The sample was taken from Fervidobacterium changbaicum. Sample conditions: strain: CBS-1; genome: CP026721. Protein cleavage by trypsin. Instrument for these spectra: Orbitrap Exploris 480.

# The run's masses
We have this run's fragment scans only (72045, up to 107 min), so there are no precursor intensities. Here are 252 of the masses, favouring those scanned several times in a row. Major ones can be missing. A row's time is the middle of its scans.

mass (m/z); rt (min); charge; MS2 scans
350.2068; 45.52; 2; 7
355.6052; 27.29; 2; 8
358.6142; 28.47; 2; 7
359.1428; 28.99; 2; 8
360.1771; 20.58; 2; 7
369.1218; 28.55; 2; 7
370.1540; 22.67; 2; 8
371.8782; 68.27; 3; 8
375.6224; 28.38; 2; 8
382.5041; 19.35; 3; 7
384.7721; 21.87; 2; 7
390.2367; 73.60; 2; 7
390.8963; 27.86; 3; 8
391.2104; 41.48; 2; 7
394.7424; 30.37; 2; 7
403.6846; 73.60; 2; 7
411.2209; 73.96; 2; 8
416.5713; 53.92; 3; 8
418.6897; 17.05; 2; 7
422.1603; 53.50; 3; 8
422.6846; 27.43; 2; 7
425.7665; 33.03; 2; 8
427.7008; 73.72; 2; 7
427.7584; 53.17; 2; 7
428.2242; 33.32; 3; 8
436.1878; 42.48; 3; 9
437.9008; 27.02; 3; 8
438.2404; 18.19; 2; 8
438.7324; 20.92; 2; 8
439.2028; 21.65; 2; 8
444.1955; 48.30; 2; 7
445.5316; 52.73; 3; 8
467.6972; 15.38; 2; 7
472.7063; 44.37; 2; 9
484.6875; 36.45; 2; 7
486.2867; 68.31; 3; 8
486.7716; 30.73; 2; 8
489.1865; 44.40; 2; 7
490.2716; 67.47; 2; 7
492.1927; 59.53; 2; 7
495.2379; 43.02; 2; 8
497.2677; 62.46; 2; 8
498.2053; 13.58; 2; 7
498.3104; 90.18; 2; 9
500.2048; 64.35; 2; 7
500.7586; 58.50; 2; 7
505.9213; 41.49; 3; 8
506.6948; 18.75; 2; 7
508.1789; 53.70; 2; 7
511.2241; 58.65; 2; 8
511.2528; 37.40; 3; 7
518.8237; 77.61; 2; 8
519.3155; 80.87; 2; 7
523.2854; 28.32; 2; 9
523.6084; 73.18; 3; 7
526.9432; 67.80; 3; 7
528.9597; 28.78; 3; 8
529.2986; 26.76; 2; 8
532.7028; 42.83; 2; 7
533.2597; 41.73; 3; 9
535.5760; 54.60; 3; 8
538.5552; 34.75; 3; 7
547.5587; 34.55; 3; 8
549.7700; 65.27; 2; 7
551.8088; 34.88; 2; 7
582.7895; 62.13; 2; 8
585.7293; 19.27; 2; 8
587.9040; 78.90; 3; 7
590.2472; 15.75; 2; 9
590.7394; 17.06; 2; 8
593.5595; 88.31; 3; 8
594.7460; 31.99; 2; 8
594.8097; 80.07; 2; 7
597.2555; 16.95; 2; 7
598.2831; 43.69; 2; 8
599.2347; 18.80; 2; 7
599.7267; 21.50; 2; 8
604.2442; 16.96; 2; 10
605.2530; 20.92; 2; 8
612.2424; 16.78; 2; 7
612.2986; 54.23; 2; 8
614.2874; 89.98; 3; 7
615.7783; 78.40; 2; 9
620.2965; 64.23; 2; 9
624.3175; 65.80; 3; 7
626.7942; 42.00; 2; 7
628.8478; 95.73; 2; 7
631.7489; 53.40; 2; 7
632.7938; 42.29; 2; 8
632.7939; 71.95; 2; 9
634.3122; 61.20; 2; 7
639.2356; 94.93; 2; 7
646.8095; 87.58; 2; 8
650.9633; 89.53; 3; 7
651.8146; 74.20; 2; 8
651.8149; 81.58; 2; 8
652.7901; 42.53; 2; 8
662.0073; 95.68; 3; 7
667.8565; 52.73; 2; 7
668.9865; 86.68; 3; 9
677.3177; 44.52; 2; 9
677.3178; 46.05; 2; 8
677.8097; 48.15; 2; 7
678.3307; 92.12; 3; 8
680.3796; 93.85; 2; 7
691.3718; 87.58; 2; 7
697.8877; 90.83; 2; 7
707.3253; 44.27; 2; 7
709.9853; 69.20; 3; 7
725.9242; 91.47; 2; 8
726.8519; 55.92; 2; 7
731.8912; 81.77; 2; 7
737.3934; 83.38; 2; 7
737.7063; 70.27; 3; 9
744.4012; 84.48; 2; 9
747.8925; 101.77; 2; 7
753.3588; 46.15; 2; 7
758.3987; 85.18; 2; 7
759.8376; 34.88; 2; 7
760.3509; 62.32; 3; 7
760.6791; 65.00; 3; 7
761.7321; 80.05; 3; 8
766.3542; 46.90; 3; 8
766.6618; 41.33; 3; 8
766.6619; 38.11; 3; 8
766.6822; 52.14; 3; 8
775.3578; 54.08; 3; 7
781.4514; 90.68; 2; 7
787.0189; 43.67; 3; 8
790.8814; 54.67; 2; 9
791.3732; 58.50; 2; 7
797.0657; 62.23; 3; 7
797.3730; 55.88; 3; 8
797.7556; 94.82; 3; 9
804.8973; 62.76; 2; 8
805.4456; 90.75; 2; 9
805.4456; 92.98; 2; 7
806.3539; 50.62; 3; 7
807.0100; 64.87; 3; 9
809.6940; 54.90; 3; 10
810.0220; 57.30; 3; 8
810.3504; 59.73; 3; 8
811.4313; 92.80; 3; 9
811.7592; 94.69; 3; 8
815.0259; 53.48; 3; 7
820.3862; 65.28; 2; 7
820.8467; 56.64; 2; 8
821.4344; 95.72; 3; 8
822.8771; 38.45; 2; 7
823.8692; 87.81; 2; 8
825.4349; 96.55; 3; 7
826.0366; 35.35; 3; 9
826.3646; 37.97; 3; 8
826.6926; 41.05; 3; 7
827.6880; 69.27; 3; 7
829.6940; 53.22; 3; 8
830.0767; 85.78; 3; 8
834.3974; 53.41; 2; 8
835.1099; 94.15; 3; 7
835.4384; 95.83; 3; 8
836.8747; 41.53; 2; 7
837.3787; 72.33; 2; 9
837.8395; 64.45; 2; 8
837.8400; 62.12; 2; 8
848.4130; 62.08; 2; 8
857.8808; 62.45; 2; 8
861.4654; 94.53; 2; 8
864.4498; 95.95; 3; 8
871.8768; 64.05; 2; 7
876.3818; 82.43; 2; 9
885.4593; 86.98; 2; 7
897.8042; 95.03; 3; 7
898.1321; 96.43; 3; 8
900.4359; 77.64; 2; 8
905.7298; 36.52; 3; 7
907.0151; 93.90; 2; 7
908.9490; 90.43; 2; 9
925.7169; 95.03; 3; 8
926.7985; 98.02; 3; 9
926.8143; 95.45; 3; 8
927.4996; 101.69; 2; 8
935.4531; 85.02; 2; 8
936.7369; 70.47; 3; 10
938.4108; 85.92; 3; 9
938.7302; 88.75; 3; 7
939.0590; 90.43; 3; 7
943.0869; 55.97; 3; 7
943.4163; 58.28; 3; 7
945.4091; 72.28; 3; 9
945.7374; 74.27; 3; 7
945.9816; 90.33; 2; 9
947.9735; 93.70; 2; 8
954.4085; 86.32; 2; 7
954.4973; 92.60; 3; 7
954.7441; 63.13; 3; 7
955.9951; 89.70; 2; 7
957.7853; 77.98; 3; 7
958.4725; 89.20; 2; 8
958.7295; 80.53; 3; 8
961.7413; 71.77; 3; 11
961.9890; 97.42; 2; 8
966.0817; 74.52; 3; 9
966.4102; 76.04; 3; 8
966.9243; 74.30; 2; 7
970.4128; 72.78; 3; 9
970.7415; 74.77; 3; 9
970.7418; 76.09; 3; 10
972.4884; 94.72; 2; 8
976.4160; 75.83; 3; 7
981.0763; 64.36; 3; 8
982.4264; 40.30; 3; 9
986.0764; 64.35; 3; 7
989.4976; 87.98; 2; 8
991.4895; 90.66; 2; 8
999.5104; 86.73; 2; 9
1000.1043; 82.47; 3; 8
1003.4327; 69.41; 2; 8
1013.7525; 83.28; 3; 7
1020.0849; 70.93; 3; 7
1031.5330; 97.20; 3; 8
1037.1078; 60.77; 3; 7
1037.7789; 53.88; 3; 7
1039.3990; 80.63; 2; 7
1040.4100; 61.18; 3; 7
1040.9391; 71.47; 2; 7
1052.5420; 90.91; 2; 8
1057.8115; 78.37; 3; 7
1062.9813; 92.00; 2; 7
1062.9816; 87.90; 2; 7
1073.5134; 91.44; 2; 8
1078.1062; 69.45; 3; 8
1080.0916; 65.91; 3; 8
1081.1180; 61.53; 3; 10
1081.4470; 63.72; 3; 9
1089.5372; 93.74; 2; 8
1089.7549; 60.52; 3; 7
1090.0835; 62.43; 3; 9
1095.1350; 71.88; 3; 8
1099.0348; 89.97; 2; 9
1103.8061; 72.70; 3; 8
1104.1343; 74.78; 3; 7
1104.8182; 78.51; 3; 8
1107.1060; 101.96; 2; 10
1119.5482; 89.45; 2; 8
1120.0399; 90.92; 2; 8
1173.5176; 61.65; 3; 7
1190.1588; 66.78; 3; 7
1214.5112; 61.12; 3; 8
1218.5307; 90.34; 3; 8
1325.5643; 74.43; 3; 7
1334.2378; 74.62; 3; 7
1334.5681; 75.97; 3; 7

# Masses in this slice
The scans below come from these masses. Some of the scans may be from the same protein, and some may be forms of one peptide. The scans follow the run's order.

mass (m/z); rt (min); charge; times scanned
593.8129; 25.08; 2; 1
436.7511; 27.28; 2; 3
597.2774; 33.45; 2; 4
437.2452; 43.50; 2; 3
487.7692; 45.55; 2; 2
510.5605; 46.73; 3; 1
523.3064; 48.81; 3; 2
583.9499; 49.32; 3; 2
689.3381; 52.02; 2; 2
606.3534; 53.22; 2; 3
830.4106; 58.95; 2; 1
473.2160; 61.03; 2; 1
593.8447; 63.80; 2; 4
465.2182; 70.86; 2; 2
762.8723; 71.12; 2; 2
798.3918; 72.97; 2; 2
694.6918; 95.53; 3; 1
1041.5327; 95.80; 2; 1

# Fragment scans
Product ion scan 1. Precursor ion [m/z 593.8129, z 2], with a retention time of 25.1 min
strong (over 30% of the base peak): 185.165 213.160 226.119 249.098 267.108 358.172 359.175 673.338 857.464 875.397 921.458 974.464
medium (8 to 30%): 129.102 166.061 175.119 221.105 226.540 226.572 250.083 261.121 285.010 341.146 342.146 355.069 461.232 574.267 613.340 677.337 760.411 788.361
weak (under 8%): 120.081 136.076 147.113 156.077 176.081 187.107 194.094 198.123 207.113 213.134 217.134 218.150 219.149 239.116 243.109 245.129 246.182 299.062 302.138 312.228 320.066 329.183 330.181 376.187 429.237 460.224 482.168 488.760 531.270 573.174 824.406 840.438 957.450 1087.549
Marked peaks: y1+ = 175.119, a2+ = 185.165, b2+ = 213.160, b3+ = 312.228, y4+ = 460.224, y5+ = 574.267, y6+ = 673.338, y7+ = 788.361, b8-NH3+ = 824.406, y8+ = 875.397, y9+ = 974.464, y10+ = 1087.549
Best match: VLVSDVNNGNR
Reliability: 0.65
Close rivals: VIVSDVNNGNR (0.30)
Leucine and isoleucine cannot be told apart here.
From: Aspartate 1-decarboxylase (panD, A0ABX5QRT4)

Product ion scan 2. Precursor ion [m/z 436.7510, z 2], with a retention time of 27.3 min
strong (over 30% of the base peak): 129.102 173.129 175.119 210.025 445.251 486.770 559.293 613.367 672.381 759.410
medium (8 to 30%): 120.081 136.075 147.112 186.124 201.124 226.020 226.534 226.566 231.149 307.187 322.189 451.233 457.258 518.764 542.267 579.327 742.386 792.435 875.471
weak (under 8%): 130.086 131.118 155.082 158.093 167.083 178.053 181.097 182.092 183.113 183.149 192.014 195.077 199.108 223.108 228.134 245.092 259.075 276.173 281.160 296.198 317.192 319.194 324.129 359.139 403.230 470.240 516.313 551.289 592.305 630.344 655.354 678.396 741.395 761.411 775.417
Marked peaks: y1-NH3+ = 158.093, a2+ = 173.129, y1+ = 175.119, b2-H2O+ = 183.113, b2+ = 201.124, b3-H2O+ = 296.198, y3+ = 317.192, y5+ = 445.251, y6-NH3+ = 542.267, y6+ = 559.293, y7-NH3+ = 655.354, y7+ = 672.381, y8-H2O+ = 741.395, y8-NH3+ = 742.386, y8+ = 759.410
Best match: ISLNGAAAR
Reliability: 0.99
Close rivals: n/a
From: Aspartate 1-decarboxylase (panD, A0ABX5QRT4)

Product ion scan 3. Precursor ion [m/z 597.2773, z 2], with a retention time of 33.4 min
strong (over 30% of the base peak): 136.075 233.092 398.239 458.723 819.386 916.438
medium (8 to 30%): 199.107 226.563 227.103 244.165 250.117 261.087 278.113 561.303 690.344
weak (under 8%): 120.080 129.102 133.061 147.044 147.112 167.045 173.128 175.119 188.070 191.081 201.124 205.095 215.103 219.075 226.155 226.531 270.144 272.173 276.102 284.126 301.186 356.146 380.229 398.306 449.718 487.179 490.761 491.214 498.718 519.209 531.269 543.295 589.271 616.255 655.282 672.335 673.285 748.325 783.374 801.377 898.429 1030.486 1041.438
Marked peaks: y1-H2O+ = 129.102, imm(Y) = 136.075, y1+ = 147.112, internal PE-CO = 199.107, y2-H2O+ = 226.155, internal PE = 227.103, y2+ = 244.165, a2+ = 250.117, b2-NH3+ = 261.087, b2+ = 278.113, y3+ = 301.186, internal PEE = 356.146, y4-H2O+ = 380.229, y4+ = 398.239, y8-H2O++ = 449.718, y8++ = 458.723, b4-NH3+ = 487.179, internal PEEY = 519.209, y5+ = 561.303, y6-H2O+ = 672.335, internal PEEYPG = 673.285, y6+ = 690.344, y7-H2O+ = 801.377, y7+ = 819.386, y8-H2O+ = 898.429, y8+ = 916.438, y9+ = 1030.486
Best match: YNPEEYPGPK
Reliability: 0.99
Close rivals: n/a
From: Aspartate 1-decarboxylase (panD, A0ABX5QRT4)

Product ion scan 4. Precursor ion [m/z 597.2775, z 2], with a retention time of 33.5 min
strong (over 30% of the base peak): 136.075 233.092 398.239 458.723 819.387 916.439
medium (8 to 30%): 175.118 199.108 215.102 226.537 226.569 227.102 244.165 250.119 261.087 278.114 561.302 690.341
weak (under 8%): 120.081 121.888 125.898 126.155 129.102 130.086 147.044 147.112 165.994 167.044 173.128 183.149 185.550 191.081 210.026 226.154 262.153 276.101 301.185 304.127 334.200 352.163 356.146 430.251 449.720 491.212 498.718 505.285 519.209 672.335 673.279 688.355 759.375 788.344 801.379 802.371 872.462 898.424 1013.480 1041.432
Same precursor as scan 3 and at about the same time. Recurring here: scan 3's y2+, y3+, y4+, y5+, y6+, y7+, y8+ and y8++.
Marked peaks: y1-H2O+ = 129.102, y1-NH3+ = 130.086, imm(Y) = 136.075, y1+ = 147.112, internal PE-CO = 199.108, y2-H2O+ = 226.154, internal PE = 227.102, y2+ = 244.165, a2+ = 250.119, b2-NH3+ = 261.087, b2+ = 278.114, y3+ = 301.185, internal PEE = 356.146, y4+ = 398.239, y8-H2O++ = 449.720, y8++ = 458.723, internal PEEY = 519.209, y5+ = 561.302, y6-H2O+ = 672.335, internal PEEYPG = 673.279, y6+ = 690.341, y7-H2O+ = 801.379, y7+ = 819.387, y8-H2O+ = 898.424, y8+ = 916.439
Best match: YNPEEYPGPK
Reliability: 0.99
Close rivals: n/a
From: Aspartate 1-decarboxylase (panD, A0ABX5QRT4)

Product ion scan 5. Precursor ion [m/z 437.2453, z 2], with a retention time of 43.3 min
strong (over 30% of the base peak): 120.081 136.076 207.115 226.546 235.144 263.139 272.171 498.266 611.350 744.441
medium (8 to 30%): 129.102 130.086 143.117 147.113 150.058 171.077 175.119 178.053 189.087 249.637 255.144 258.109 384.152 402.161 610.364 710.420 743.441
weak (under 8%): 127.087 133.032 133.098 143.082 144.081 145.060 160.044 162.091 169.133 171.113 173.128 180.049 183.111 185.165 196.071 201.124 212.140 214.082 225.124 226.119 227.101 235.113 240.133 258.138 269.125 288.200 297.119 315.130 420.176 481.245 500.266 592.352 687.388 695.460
Marked peaks: imm(Y) = 136.076, y1+ = 175.119, internal PE = 227.101, a2+ = 235.144, y4++ = 249.637, y2-NH3+ = 255.144, b2+ = 263.139, y2+ = 272.171, y4-NH3+ = 481.245, y4+ = 498.266, y5+ = 611.350, y6+ = 710.420
Best match: YVIPEPR
Reliability: 0.98
Close rivals: n/a
From: Aspartate 1-decarboxylase (panD, A0ABX5QRT4)

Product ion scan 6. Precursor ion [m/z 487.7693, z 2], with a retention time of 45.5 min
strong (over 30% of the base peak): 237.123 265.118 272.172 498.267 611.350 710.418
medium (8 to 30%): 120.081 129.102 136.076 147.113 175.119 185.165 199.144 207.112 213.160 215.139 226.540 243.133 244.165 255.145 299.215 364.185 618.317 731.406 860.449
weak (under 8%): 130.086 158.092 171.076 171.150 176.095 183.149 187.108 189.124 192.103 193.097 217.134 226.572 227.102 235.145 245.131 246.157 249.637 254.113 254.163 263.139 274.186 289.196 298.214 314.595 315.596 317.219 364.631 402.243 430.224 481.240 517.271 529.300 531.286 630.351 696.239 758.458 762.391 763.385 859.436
Relative to scan 5, this peptide measures about 101.05 Da heavier. The peaks in common include that scan's y1+, y2+, y4+, y4++, y5+ and y6+. Shifted by that mass: that scan's b2+ to 364.185 (b3+ here).
Marked peaks: imm(Y) = 136.076, y1-NH3+ = 158.092, y1+ = 175.119, internal VI-CO = 185.165, internal VI = 213.160, internal PE = 227.102, internal YV-CO = 235.145, a2+ = 237.123, y4++ = 249.637, y2-H2O+ = 254.163, y2-NH3+ = 255.145, internal YV = 263.139, b2+ = 265.118, y2+ = 272.172, b3+ = 364.185, y4-NH3+ = 481.240, y4+ = 498.267, y5+ = 611.350, y6+ = 710.418
Best match: TYVIPEPR
Reliability: 0.98
Close rivals: n/a
From: Aspartate 1-decarboxylase (panD, A0ABX5QRT4)

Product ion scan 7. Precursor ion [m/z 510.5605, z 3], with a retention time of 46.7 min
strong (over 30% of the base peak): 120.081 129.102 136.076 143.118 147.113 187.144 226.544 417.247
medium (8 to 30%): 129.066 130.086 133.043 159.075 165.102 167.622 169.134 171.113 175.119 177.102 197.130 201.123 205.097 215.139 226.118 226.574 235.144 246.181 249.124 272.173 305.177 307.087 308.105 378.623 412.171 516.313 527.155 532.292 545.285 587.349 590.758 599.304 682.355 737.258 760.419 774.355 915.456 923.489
Marked peaks: no ion series assigned
Best match: unassigned

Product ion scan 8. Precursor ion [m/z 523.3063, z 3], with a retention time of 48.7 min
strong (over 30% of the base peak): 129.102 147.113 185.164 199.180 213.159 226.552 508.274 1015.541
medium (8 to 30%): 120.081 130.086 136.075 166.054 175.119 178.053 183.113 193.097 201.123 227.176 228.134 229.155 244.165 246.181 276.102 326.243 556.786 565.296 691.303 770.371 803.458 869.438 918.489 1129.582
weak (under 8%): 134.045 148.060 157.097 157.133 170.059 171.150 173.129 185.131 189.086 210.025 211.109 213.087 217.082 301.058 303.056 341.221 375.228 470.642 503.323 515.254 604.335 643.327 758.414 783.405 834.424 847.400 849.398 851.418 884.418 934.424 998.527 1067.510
Marked peaks: y1-H2O+ = 129.102, y1-NH3+ = 130.086, y1+ = 147.113, a2+ = 185.164, internal II-CO = 199.180, internal PD = 213.087, b2+ = 213.159, internal II = 227.176, internal LN = 228.134, y2-NH3+ = 229.155, y2+ = 246.181, b3+ = 326.243, internal ILN = 341.221, y3+ = 375.228, y4+ = 503.323, y9++ = 508.274, y10-NH3++ = 556.786, y10++ = 565.296, y7+ = 803.458, y8+ = 918.489, y9+ = 1015.541, y10+ = 1129.582
Best match: VIILNPDNSVKEVK
Reliability: 0.99
Close rivals: n/a
From: Aspartate 1-decarboxylase (panD, A0ABX5QRT4)

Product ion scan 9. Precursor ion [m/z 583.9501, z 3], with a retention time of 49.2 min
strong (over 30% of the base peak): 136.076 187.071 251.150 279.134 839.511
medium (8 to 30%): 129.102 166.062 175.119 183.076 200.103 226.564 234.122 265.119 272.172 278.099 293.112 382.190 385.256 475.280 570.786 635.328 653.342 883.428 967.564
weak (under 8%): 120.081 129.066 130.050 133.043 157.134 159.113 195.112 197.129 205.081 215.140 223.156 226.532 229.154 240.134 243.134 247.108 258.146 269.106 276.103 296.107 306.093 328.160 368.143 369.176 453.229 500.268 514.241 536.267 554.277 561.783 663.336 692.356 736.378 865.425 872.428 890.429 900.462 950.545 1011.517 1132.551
Marked peaks: imm(Y) = 136.076, y2-H2O+ = 187.071, y2+ = 205.081, internal EI-CO = 215.140, a2+ = 223.156, internal EK-H2O = 240.134, internal EI = 243.134, b2+ = 251.150, internal EK = 258.146, internal EY-CO = 265.119, internal HM = 269.106, internal EY = 293.112, y3+ = 368.143, b3+ = 382.190, b4+ = 453.229, internal EKEI = 500.268, b5-H2O+ = 536.267, b5+ = 554.277, b10-H2O++ = 561.783, b10++ = 570.786, b6-H2O+ = 635.328, b6+ = 653.342, b7-H2O+ = 736.378, b8-H2O+ = 865.425, b8+ = 883.428, b9+ = 1011.517
Best match: IHMATVTEKEIEYEG
Reliability: 0.99
Close rivals: n/a
From: Aspartate 1-decarboxylase (panD, A0ABX5QRT4)

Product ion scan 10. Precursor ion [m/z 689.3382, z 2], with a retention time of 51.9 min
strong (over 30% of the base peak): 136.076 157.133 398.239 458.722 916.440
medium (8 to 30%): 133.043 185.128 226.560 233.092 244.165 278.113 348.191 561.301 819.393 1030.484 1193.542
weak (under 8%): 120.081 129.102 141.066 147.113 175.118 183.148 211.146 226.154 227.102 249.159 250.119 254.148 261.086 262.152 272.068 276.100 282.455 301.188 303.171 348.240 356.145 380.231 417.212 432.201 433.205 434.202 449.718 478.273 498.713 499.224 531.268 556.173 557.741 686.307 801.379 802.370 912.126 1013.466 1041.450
Compared with scan 4, the neutral mass is about 184.12 Da heavier. Shared peaks include that scan's y1+, y2+, y3+, y4+, y5+, y7+, y8+ and y8++.
Marked peaks: y1-H2O+ = 129.102, imm(Y) = 136.076, y1+ = 147.113, a2+ = 157.133, b2+ = 185.128, y2-H2O+ = 226.154, internal PE = 227.102, y2+ = 244.165, internal YN-CO = 250.119, internal YN = 278.113, y3+ = 301.188, b3+ = 348.191, internal PEE = 356.145, y4-H2O+ = 380.231, y4+ = 398.239, y8-H2O++ = 449.718, y8++ = 458.722, y5+ = 561.301, y7-H2O+ = 801.379, y7+ = 819.393, y8+ = 916.440, y9-NH3+ = 1013.466, y9+ = 1030.484, y10+ = 1193.542
Best match: ALYNPEEYPGPK
Reliability: 0.99
Close rivals: n/a
From: Aspartate 1-decarboxylase (panD, A0ABX5QRT4)

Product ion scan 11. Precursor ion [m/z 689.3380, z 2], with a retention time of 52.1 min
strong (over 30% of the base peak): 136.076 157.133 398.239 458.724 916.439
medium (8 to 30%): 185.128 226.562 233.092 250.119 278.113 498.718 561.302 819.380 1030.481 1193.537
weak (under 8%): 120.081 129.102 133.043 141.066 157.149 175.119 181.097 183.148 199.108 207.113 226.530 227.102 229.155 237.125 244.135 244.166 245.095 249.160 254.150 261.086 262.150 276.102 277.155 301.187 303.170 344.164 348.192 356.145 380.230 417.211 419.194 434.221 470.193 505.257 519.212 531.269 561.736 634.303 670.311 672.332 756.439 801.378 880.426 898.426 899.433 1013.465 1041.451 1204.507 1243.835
The same precursor as scan 10 and at about the same time. Recurring here: scan 10's y3+, y4+, y5+, y7+, y8+, y8++, y9+ and y10+.
Marked peaks: y1-H2O+ = 129.102, imm(Y) = 136.076, a2+ = 157.133, b2+ = 185.128, internal PE-CO = 199.108, internal PE = 227.102, y2+ = 244.166, internal LY-CO = 249.160, internal YN-CO = 250.119, internal LY = 277.155, internal YN = 278.113, y3+ = 301.187, b3+ = 348.192, internal PEE = 356.145, y4-H2O+ = 380.230, y4+ = 398.239, y8++ = 458.724, y5+ = 561.302, y6-H2O+ = 672.332, y7-H2O+ = 801.378, y7+ = 819.380, y8-H2O+ = 898.426, y8-H2O+ iso1 = 899.433, y8+ = 916.439, y9-NH3+ = 1013.465, y9+ = 1030.481, y10+ = 1193.537
Best match: ALYNPEEYPGPK
Reliability: 0.99
Close rivals: n/a
From: Aspartate 1-decarboxylase (panD, A0ABX5QRT4)

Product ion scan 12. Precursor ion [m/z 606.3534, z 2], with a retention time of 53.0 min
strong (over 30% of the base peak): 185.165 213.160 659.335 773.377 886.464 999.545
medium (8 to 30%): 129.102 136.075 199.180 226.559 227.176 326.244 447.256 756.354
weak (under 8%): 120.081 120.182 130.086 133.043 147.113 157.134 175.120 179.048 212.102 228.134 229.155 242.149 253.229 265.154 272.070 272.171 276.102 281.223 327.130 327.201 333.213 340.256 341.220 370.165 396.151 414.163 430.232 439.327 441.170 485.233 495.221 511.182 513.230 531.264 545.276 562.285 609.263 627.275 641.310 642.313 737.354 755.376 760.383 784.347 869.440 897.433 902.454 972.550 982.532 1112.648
Relative to scan 8, the neutral mass is about 356.20 Da lighter. Shared peaks include that scan's b2+, b3+ and y1+. Shifted by that mass: that scan's y7+ to 447.256 (y4+ here), y8+ to 562.285 (y5+ here), y9+ to 659.335 (y6+ here), y10+ to 773.377 (y7+ here).
Marked peaks: y1-H2O+ = 129.102, y1-NH3+ = 130.086, y1+ = 147.113, a2+ = 185.165, internal II-CO = 199.180, internal NP = 212.102, b2+ = 213.160, internal II = 227.176, internal LN = 228.134, y2-NH3+ = 229.155, b3+ = 326.244, internal NPD = 327.130, y3+ = 333.213, internal ILN = 341.220, internal PDNS = 414.163, y4-NH3+ = 430.232, b4+ = 439.327, internal NPDN = 441.170, y4+ = 447.256, internal PDNSV = 513.230, y5+ = 562.285, y6-NH3+ = 642.313, y6+ = 659.335, y7-NH3+ = 756.354, y7+ = 773.377, y8-NH3+ = 869.440, y8+ = 886.464, y9+ = 999.545
Best match: VIILNPDNSVK
Reliability: 0.99
Close rivals: n/a
From: Aspartate 1-decarboxylase (panD, A0ABX5QRT4)

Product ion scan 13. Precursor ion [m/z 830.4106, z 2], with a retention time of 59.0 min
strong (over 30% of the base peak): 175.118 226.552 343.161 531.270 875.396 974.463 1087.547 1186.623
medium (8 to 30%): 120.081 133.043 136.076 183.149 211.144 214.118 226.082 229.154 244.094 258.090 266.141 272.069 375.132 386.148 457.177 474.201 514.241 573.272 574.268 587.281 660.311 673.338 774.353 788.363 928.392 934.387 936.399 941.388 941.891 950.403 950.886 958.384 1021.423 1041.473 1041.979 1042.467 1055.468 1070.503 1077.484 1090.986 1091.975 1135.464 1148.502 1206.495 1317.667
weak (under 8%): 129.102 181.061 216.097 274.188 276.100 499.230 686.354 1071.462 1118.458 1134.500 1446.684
Marked peaks: y1+ = 175.118, b2+ = 214.118, internal NE-CO = 216.097, internal NE-H2O = 226.082, internal NE = 244.094, b3+ = 343.161, internal NEM = 375.132, b4-NH3+ = 457.177, b4+ = 474.201, b5+ = 573.272, y5+ = 574.268, y6+ = 673.338, b6+ = 686.354, y7+ = 788.363, y8+ = 875.396, y9+ = 974.463, y10+ = 1087.547, y11+ = 1186.623, y12+ = 1317.667
Best match: VNEMVLVSDVNNGNR
Reliability: 0.99
Close rivals: n/a
From: Aspartate 1-decarboxylase (panD, A0ABX5QRT4)

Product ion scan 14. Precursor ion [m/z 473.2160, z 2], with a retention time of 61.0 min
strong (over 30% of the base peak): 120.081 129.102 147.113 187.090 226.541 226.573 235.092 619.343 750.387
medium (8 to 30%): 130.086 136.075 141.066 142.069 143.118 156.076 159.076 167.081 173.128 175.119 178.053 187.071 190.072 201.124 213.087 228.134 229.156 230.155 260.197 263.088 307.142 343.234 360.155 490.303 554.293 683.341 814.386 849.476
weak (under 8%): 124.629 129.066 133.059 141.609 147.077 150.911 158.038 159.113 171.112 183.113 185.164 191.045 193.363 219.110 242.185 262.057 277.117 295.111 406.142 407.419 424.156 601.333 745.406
Marked peaks: imm(F) = 120.081, y1-H2O+ = 129.102, y1-NH3+ = 130.086, y1+ = 147.113, a2+ = 235.092, y2-H2O+ = 242.185, y2+ = 260.197, b2+ = 263.088, y3-CH4SO+ = 343.234, internal EFM(ox)-H2O = 406.142, internal EFM(ox) = 424.156, y4-CH4SO+ = 490.303, y4+ = 554.293, y5-CH4SO+ = 619.343, y5+ = 683.341, y6-CH4SO+ = 750.387, y6+ = 814.386
Best match: MMEFM(ox)LK
Reliability: 0.99
Close rivals: n/a
From: Aspartate 1-decarboxylase (panD, A0ABX5QRT4)

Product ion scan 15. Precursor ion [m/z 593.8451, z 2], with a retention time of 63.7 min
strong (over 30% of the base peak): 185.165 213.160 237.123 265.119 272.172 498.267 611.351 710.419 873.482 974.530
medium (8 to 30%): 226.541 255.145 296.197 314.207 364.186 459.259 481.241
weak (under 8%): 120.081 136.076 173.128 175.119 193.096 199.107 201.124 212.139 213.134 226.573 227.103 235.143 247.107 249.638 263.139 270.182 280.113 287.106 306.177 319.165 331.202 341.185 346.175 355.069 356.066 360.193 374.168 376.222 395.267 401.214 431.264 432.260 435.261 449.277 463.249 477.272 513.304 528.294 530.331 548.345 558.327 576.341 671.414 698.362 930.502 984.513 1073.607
Compared with scan 6, this peptide measures about 212.15 Da heavier. Recurring here: that scan's y1+, y2+, y4+, y5+ and y6+. Moved by the same mass: scan 6's b2+ to 477.272 (b4+ here), b3+ to 576.341 (b5+ here).
Marked peaks: imm(Y) = 136.076, internal VT-CO = 173.128, y1+ = 175.119, a2+ = 185.165, internal PE-CO = 199.107, internal VT = 201.124, b2+ = 213.160, internal PE = 227.103, internal YV-CO = 235.143, internal TY-CO = 237.123, internal TY-H2O = 247.107, y2-NH3+ = 255.145, internal YV = 263.139, internal TY = 265.119, y2+ = 272.172, b3-H2O+ = 296.197, y5++ = 306.177, b3+ = 314.207, internal VTY-H2O = 346.175, internal VTY = 364.186, internal YVI = 376.222, y3+ = 401.214, a4+ = 449.277, b4-H2O+ = 459.259, b4+ = 477.272, y4-NH3+ = 481.241, y4+ = 498.267, y9-H2O++ = 528.294, a5+ = 548.345, b5-H2O+ = 558.327, b5+ = 576.341, y5+ = 611.351, b6-H2O+ = 671.414, y6+ = 710.419, y7+ = 873.482, y8+ = 974.530, y9+ = 1073.607
Best match: LVTYVIPEPR
Reliability: 0.99
Close rivals: n/a
From: Aspartate 1-decarboxylase (panD, A0ABX5QRT4)

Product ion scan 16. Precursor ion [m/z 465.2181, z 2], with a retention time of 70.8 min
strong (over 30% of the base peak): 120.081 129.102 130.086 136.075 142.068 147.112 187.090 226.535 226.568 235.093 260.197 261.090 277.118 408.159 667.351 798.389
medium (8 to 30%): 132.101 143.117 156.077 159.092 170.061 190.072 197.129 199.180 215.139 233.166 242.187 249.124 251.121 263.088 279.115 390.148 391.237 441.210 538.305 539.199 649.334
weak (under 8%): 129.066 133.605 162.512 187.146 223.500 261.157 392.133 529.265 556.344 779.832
Against scan 14, this peptide measures about 16.00 Da lighter. Recurring here: that scan's b2+, y1+ and y2+. Shifted by that mass: scan 14's y4+ to 538.305, y5+ to 667.351, y6+ to 798.389.
Marked peaks: imm(F) = 120.081, y1-H2O+ = 129.102, y1-NH3+ = 130.086, y1+ = 147.112, a2+ = 235.093, y2-H2O+ = 242.187, internal EF-CO = 249.124, internal FM-CO = 251.121, y2+ = 260.197, internal ME = 261.090, b2+ = 263.088, internal EF = 277.118, internal FM = 279.115, internal MEF-H2O = 390.148, y3+ = 391.237, b3+ = 392.133, internal MEF = 408.159, y4+ = 538.305, b4+ = 539.199, y5-H2O+ = 649.334, y5+ = 667.351, y6+ = 798.389
Best match: MMEFMLK
Reliability: 0.99
Close rivals: n/a
From: Aspartate 1-decarboxylase (panD, A0ABX5QRT4)

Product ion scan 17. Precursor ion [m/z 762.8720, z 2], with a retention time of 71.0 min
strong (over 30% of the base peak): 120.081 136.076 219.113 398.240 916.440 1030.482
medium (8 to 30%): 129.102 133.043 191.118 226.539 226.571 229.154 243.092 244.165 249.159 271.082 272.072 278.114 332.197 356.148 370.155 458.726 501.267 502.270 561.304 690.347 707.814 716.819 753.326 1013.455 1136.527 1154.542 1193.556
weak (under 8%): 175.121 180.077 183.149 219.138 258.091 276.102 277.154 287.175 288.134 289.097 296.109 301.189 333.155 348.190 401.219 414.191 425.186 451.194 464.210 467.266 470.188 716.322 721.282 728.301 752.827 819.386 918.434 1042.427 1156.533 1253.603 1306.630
Against scan 10, this peptide measures about 147.07 Da heavier. The peaks in common include scan 10's y3+, y4+, y5+, y7+, y8+, y8++, y9+ and y10+. Shifted by that mass: that scan's b2+ to 332.197 (b3+ here).
Marked peaks: imm(F) = 120.081, y1-H2O+ = 129.102, imm(Y) = 136.076, a2+ = 191.118, b2+ = 219.113, y2+ = 244.165, internal LY-CO = 249.159, internal LY = 277.154, internal YN = 278.114, y3+ = 301.189, b3+ = 332.197, internal ALY = 348.190, internal PEE = 356.148, y4+ = 398.240, y8++ = 458.726, internal NPEE = 470.188, y5+ = 561.304, y6+ = 690.347, y7+ = 819.386, y8+ = 916.440, y9-NH3+ = 1013.455, y9+ = 1030.482, y10+ = 1193.556, y11+ = 1306.630
Best match: FALYNPEEYPGPK
Reliability: 0.99
Close rivals: n/a
From: Aspartate 1-decarboxylase (panD, A0ABX5QRT4)

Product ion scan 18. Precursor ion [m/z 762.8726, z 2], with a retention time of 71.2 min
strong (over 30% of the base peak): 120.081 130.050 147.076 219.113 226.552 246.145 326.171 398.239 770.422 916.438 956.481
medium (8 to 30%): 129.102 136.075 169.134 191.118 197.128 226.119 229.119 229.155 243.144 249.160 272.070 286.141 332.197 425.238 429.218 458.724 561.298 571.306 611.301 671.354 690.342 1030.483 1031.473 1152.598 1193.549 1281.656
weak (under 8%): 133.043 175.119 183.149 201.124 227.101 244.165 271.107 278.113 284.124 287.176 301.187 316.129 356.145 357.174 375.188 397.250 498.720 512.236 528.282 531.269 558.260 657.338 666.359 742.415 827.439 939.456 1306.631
The same precursor as scan 17 and at about the same time. The peaks in common include scan 17's y4+, y5+, y6+, y8+, y8++, y9+, y10+ and y11+.
Marked peaks: imm(F) = 120.081, y1-H2O+ = 129.102, imm(Y) = 136.075, a2+ = 191.118, b2+ = 219.113, y2+ = 244.165, y3+ = 301.187, b3+ = 332.197, internal PEE = 356.145, y4+ = 398.239, y8++ = 458.724, y5+ = 561.298, y6+ = 690.342, y8+ = 916.438, y9+ = 1030.483, y10+ = 1193.549, y11+ = 1306.631
Best match: FALYNPEEYPGPK
Reliability: 0.99
Close rivals: n/a
From: Aspartate 1-decarboxylase (panD, A0ABX5QRT4)

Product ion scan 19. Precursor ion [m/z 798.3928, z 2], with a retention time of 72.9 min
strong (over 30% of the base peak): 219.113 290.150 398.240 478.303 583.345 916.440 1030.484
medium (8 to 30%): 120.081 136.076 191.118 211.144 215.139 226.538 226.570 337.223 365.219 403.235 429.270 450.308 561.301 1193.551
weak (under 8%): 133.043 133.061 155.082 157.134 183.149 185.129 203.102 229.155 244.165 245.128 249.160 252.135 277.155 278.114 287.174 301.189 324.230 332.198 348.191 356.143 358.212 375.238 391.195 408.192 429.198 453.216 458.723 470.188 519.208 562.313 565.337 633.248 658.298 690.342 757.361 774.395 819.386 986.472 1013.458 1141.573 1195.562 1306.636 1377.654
Relative to scan 18, the neutral mass is about 71.04 Da heavier. Recurring here: scan 18's y4+, y5+, y6+, y8+, y8++, y9+, y10+ and y11+. Shifted by that mass: scan 18's b2+ to 290.150 (b3+ here), b3+ to 403.235 (b4+ here).
Marked peaks: imm(F) = 120.081, imm(Y) = 136.076, internal PG = 155.082, internal AL-CO = 157.134, internal AL = 185.129, a2+ = 191.118, b2+ = 219.113, y2+ = 244.165, internal LY-CO = 249.160, internal PGP = 252.135, internal LY = 277.155, internal YN = 278.114, b3+ = 290.150, y3+ = 301.189, internal FAL = 332.198, internal ALY = 348.191, internal PEE = 356.143, a4+ = 375.238, internal LYN = 391.195, y4+ = 398.240, b4+ = 403.235, y8++ = 458.723, internal NPEE = 470.188, internal PEEY = 519.208, y5+ = 561.301, y6+ = 690.342, y7+ = 819.386, y8+ = 916.440, y9-NH3+ = 1013.458, y9+ = 1030.484, y10+ = 1193.551, y11+ = 1306.636, y12+ = 1377.654
Best match: AFALYNPEEYPGPK
Reliability: 0.99
Close rivals: n/a
From: Aspartate 1-decarboxylase (panD, A0ABX5QRT4)

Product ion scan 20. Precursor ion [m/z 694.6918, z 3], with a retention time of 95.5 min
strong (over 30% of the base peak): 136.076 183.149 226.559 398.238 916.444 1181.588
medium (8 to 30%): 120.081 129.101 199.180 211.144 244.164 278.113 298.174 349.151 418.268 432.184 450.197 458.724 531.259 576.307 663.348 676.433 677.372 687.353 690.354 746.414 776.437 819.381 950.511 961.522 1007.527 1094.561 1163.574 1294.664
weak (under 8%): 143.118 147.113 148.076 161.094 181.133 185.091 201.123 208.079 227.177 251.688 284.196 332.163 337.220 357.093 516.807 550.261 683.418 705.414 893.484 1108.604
Compared with scan 19, the neutral mass is about 486.28 Da heavier. Shared peaks include scan 19's y2+, y4+, y6+, y7+, y8+ and y8++. Moved by the same mass: scan 19's b3+ to 776.437 (b7+ here).
Marked peaks: imm(F) = 120.081, y1-H2O+ = 129.101, imm(Y) = 136.076, y1+ = 147.113, a2+ = 199.180, b2+ = 227.177, y2+ = 244.164, internal IM(ox)A = 332.163, y4+ = 398.238, y8++ = 458.724, y6+ = 690.354, b6+ = 705.414, b7+ = 776.437, y7+ = 819.381, y8+ = 916.444
Best match: IIIM(ox)AFALYNPEEYPGPK
Reliability: 0.99
Close rivals: n/a
From: Aspartate 1-decarboxylase (panD, A0ABX5QRT4)

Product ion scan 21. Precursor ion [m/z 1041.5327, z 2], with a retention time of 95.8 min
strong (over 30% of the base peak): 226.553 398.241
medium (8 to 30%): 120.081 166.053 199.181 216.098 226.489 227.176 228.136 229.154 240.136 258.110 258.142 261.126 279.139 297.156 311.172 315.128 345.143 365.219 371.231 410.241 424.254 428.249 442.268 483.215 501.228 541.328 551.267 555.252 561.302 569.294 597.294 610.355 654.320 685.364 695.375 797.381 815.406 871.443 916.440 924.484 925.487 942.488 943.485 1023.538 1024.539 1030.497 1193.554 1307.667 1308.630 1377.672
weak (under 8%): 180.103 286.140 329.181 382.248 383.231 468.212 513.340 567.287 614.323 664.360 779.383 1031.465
Same neutral mass as scan 20, in a different charge state and at about the same time. The peaks in common include that scan's b2+, y4+ and y8+.
Marked peaks: imm(F) = 120.081, a2+ = 199.181, b2+ = 227.176, y4+ = 398.241, y5+ = 561.302, y8+ = 916.440, y9+ = 1030.497, y10+ = 1193.554, y12+ = 1377.672
Best match: IIIM(ox)AFALYNPEEYPGPK
Reliability: 0.90
Close rivals: n/a
From: Aspartate 1-decarboxylase (panD, A0ABX5QRT4)

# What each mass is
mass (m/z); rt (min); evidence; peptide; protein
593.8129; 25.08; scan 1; VLVSDVNNGNR (I or L uncertain); panD
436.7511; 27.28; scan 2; ISLNGAAAR; panD
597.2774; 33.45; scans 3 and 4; YNPEEYPGPK; panD
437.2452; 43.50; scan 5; YVIPEPR; panD
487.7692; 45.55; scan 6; TYVIPEPR; panD
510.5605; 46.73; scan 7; no label; -
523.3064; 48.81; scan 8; VIILNPDNSVKEVK; panD
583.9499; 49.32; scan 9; IHMATVTEKEIEYEG; panD
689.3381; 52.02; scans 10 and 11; ALYNPEEYPGPK; panD
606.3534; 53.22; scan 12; VIILNPDNSVK; panD
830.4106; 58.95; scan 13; VNEMVLVSDVNNGNR; panD
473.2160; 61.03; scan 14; MMEFM(ox)LK; panD
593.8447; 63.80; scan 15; LVTYVIPEPR; panD
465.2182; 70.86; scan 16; MMEFMLK; panD
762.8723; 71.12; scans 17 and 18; FALYNPEEYPGPK; panD
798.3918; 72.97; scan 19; AFALYNPEEYPGPK; panD
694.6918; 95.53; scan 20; IIIM(ox)AFALYNPEEYPGPK; panD
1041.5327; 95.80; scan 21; IIIM(ox)AFALYNPEEYPGPK; panD

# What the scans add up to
- Scans 1, 2, 3, 4, 5, 6, 8, 9, 10, 11, 12, 13, 14, 15, 16, 17, 18, 19, 20 and 21: 15 peptides of Aspartate 1-decarboxylase (panD, A0ABX5QRT4). These scans cover residues 1-7, 10-24, 40-64, 69-77 and 85-116 of its 117 residues.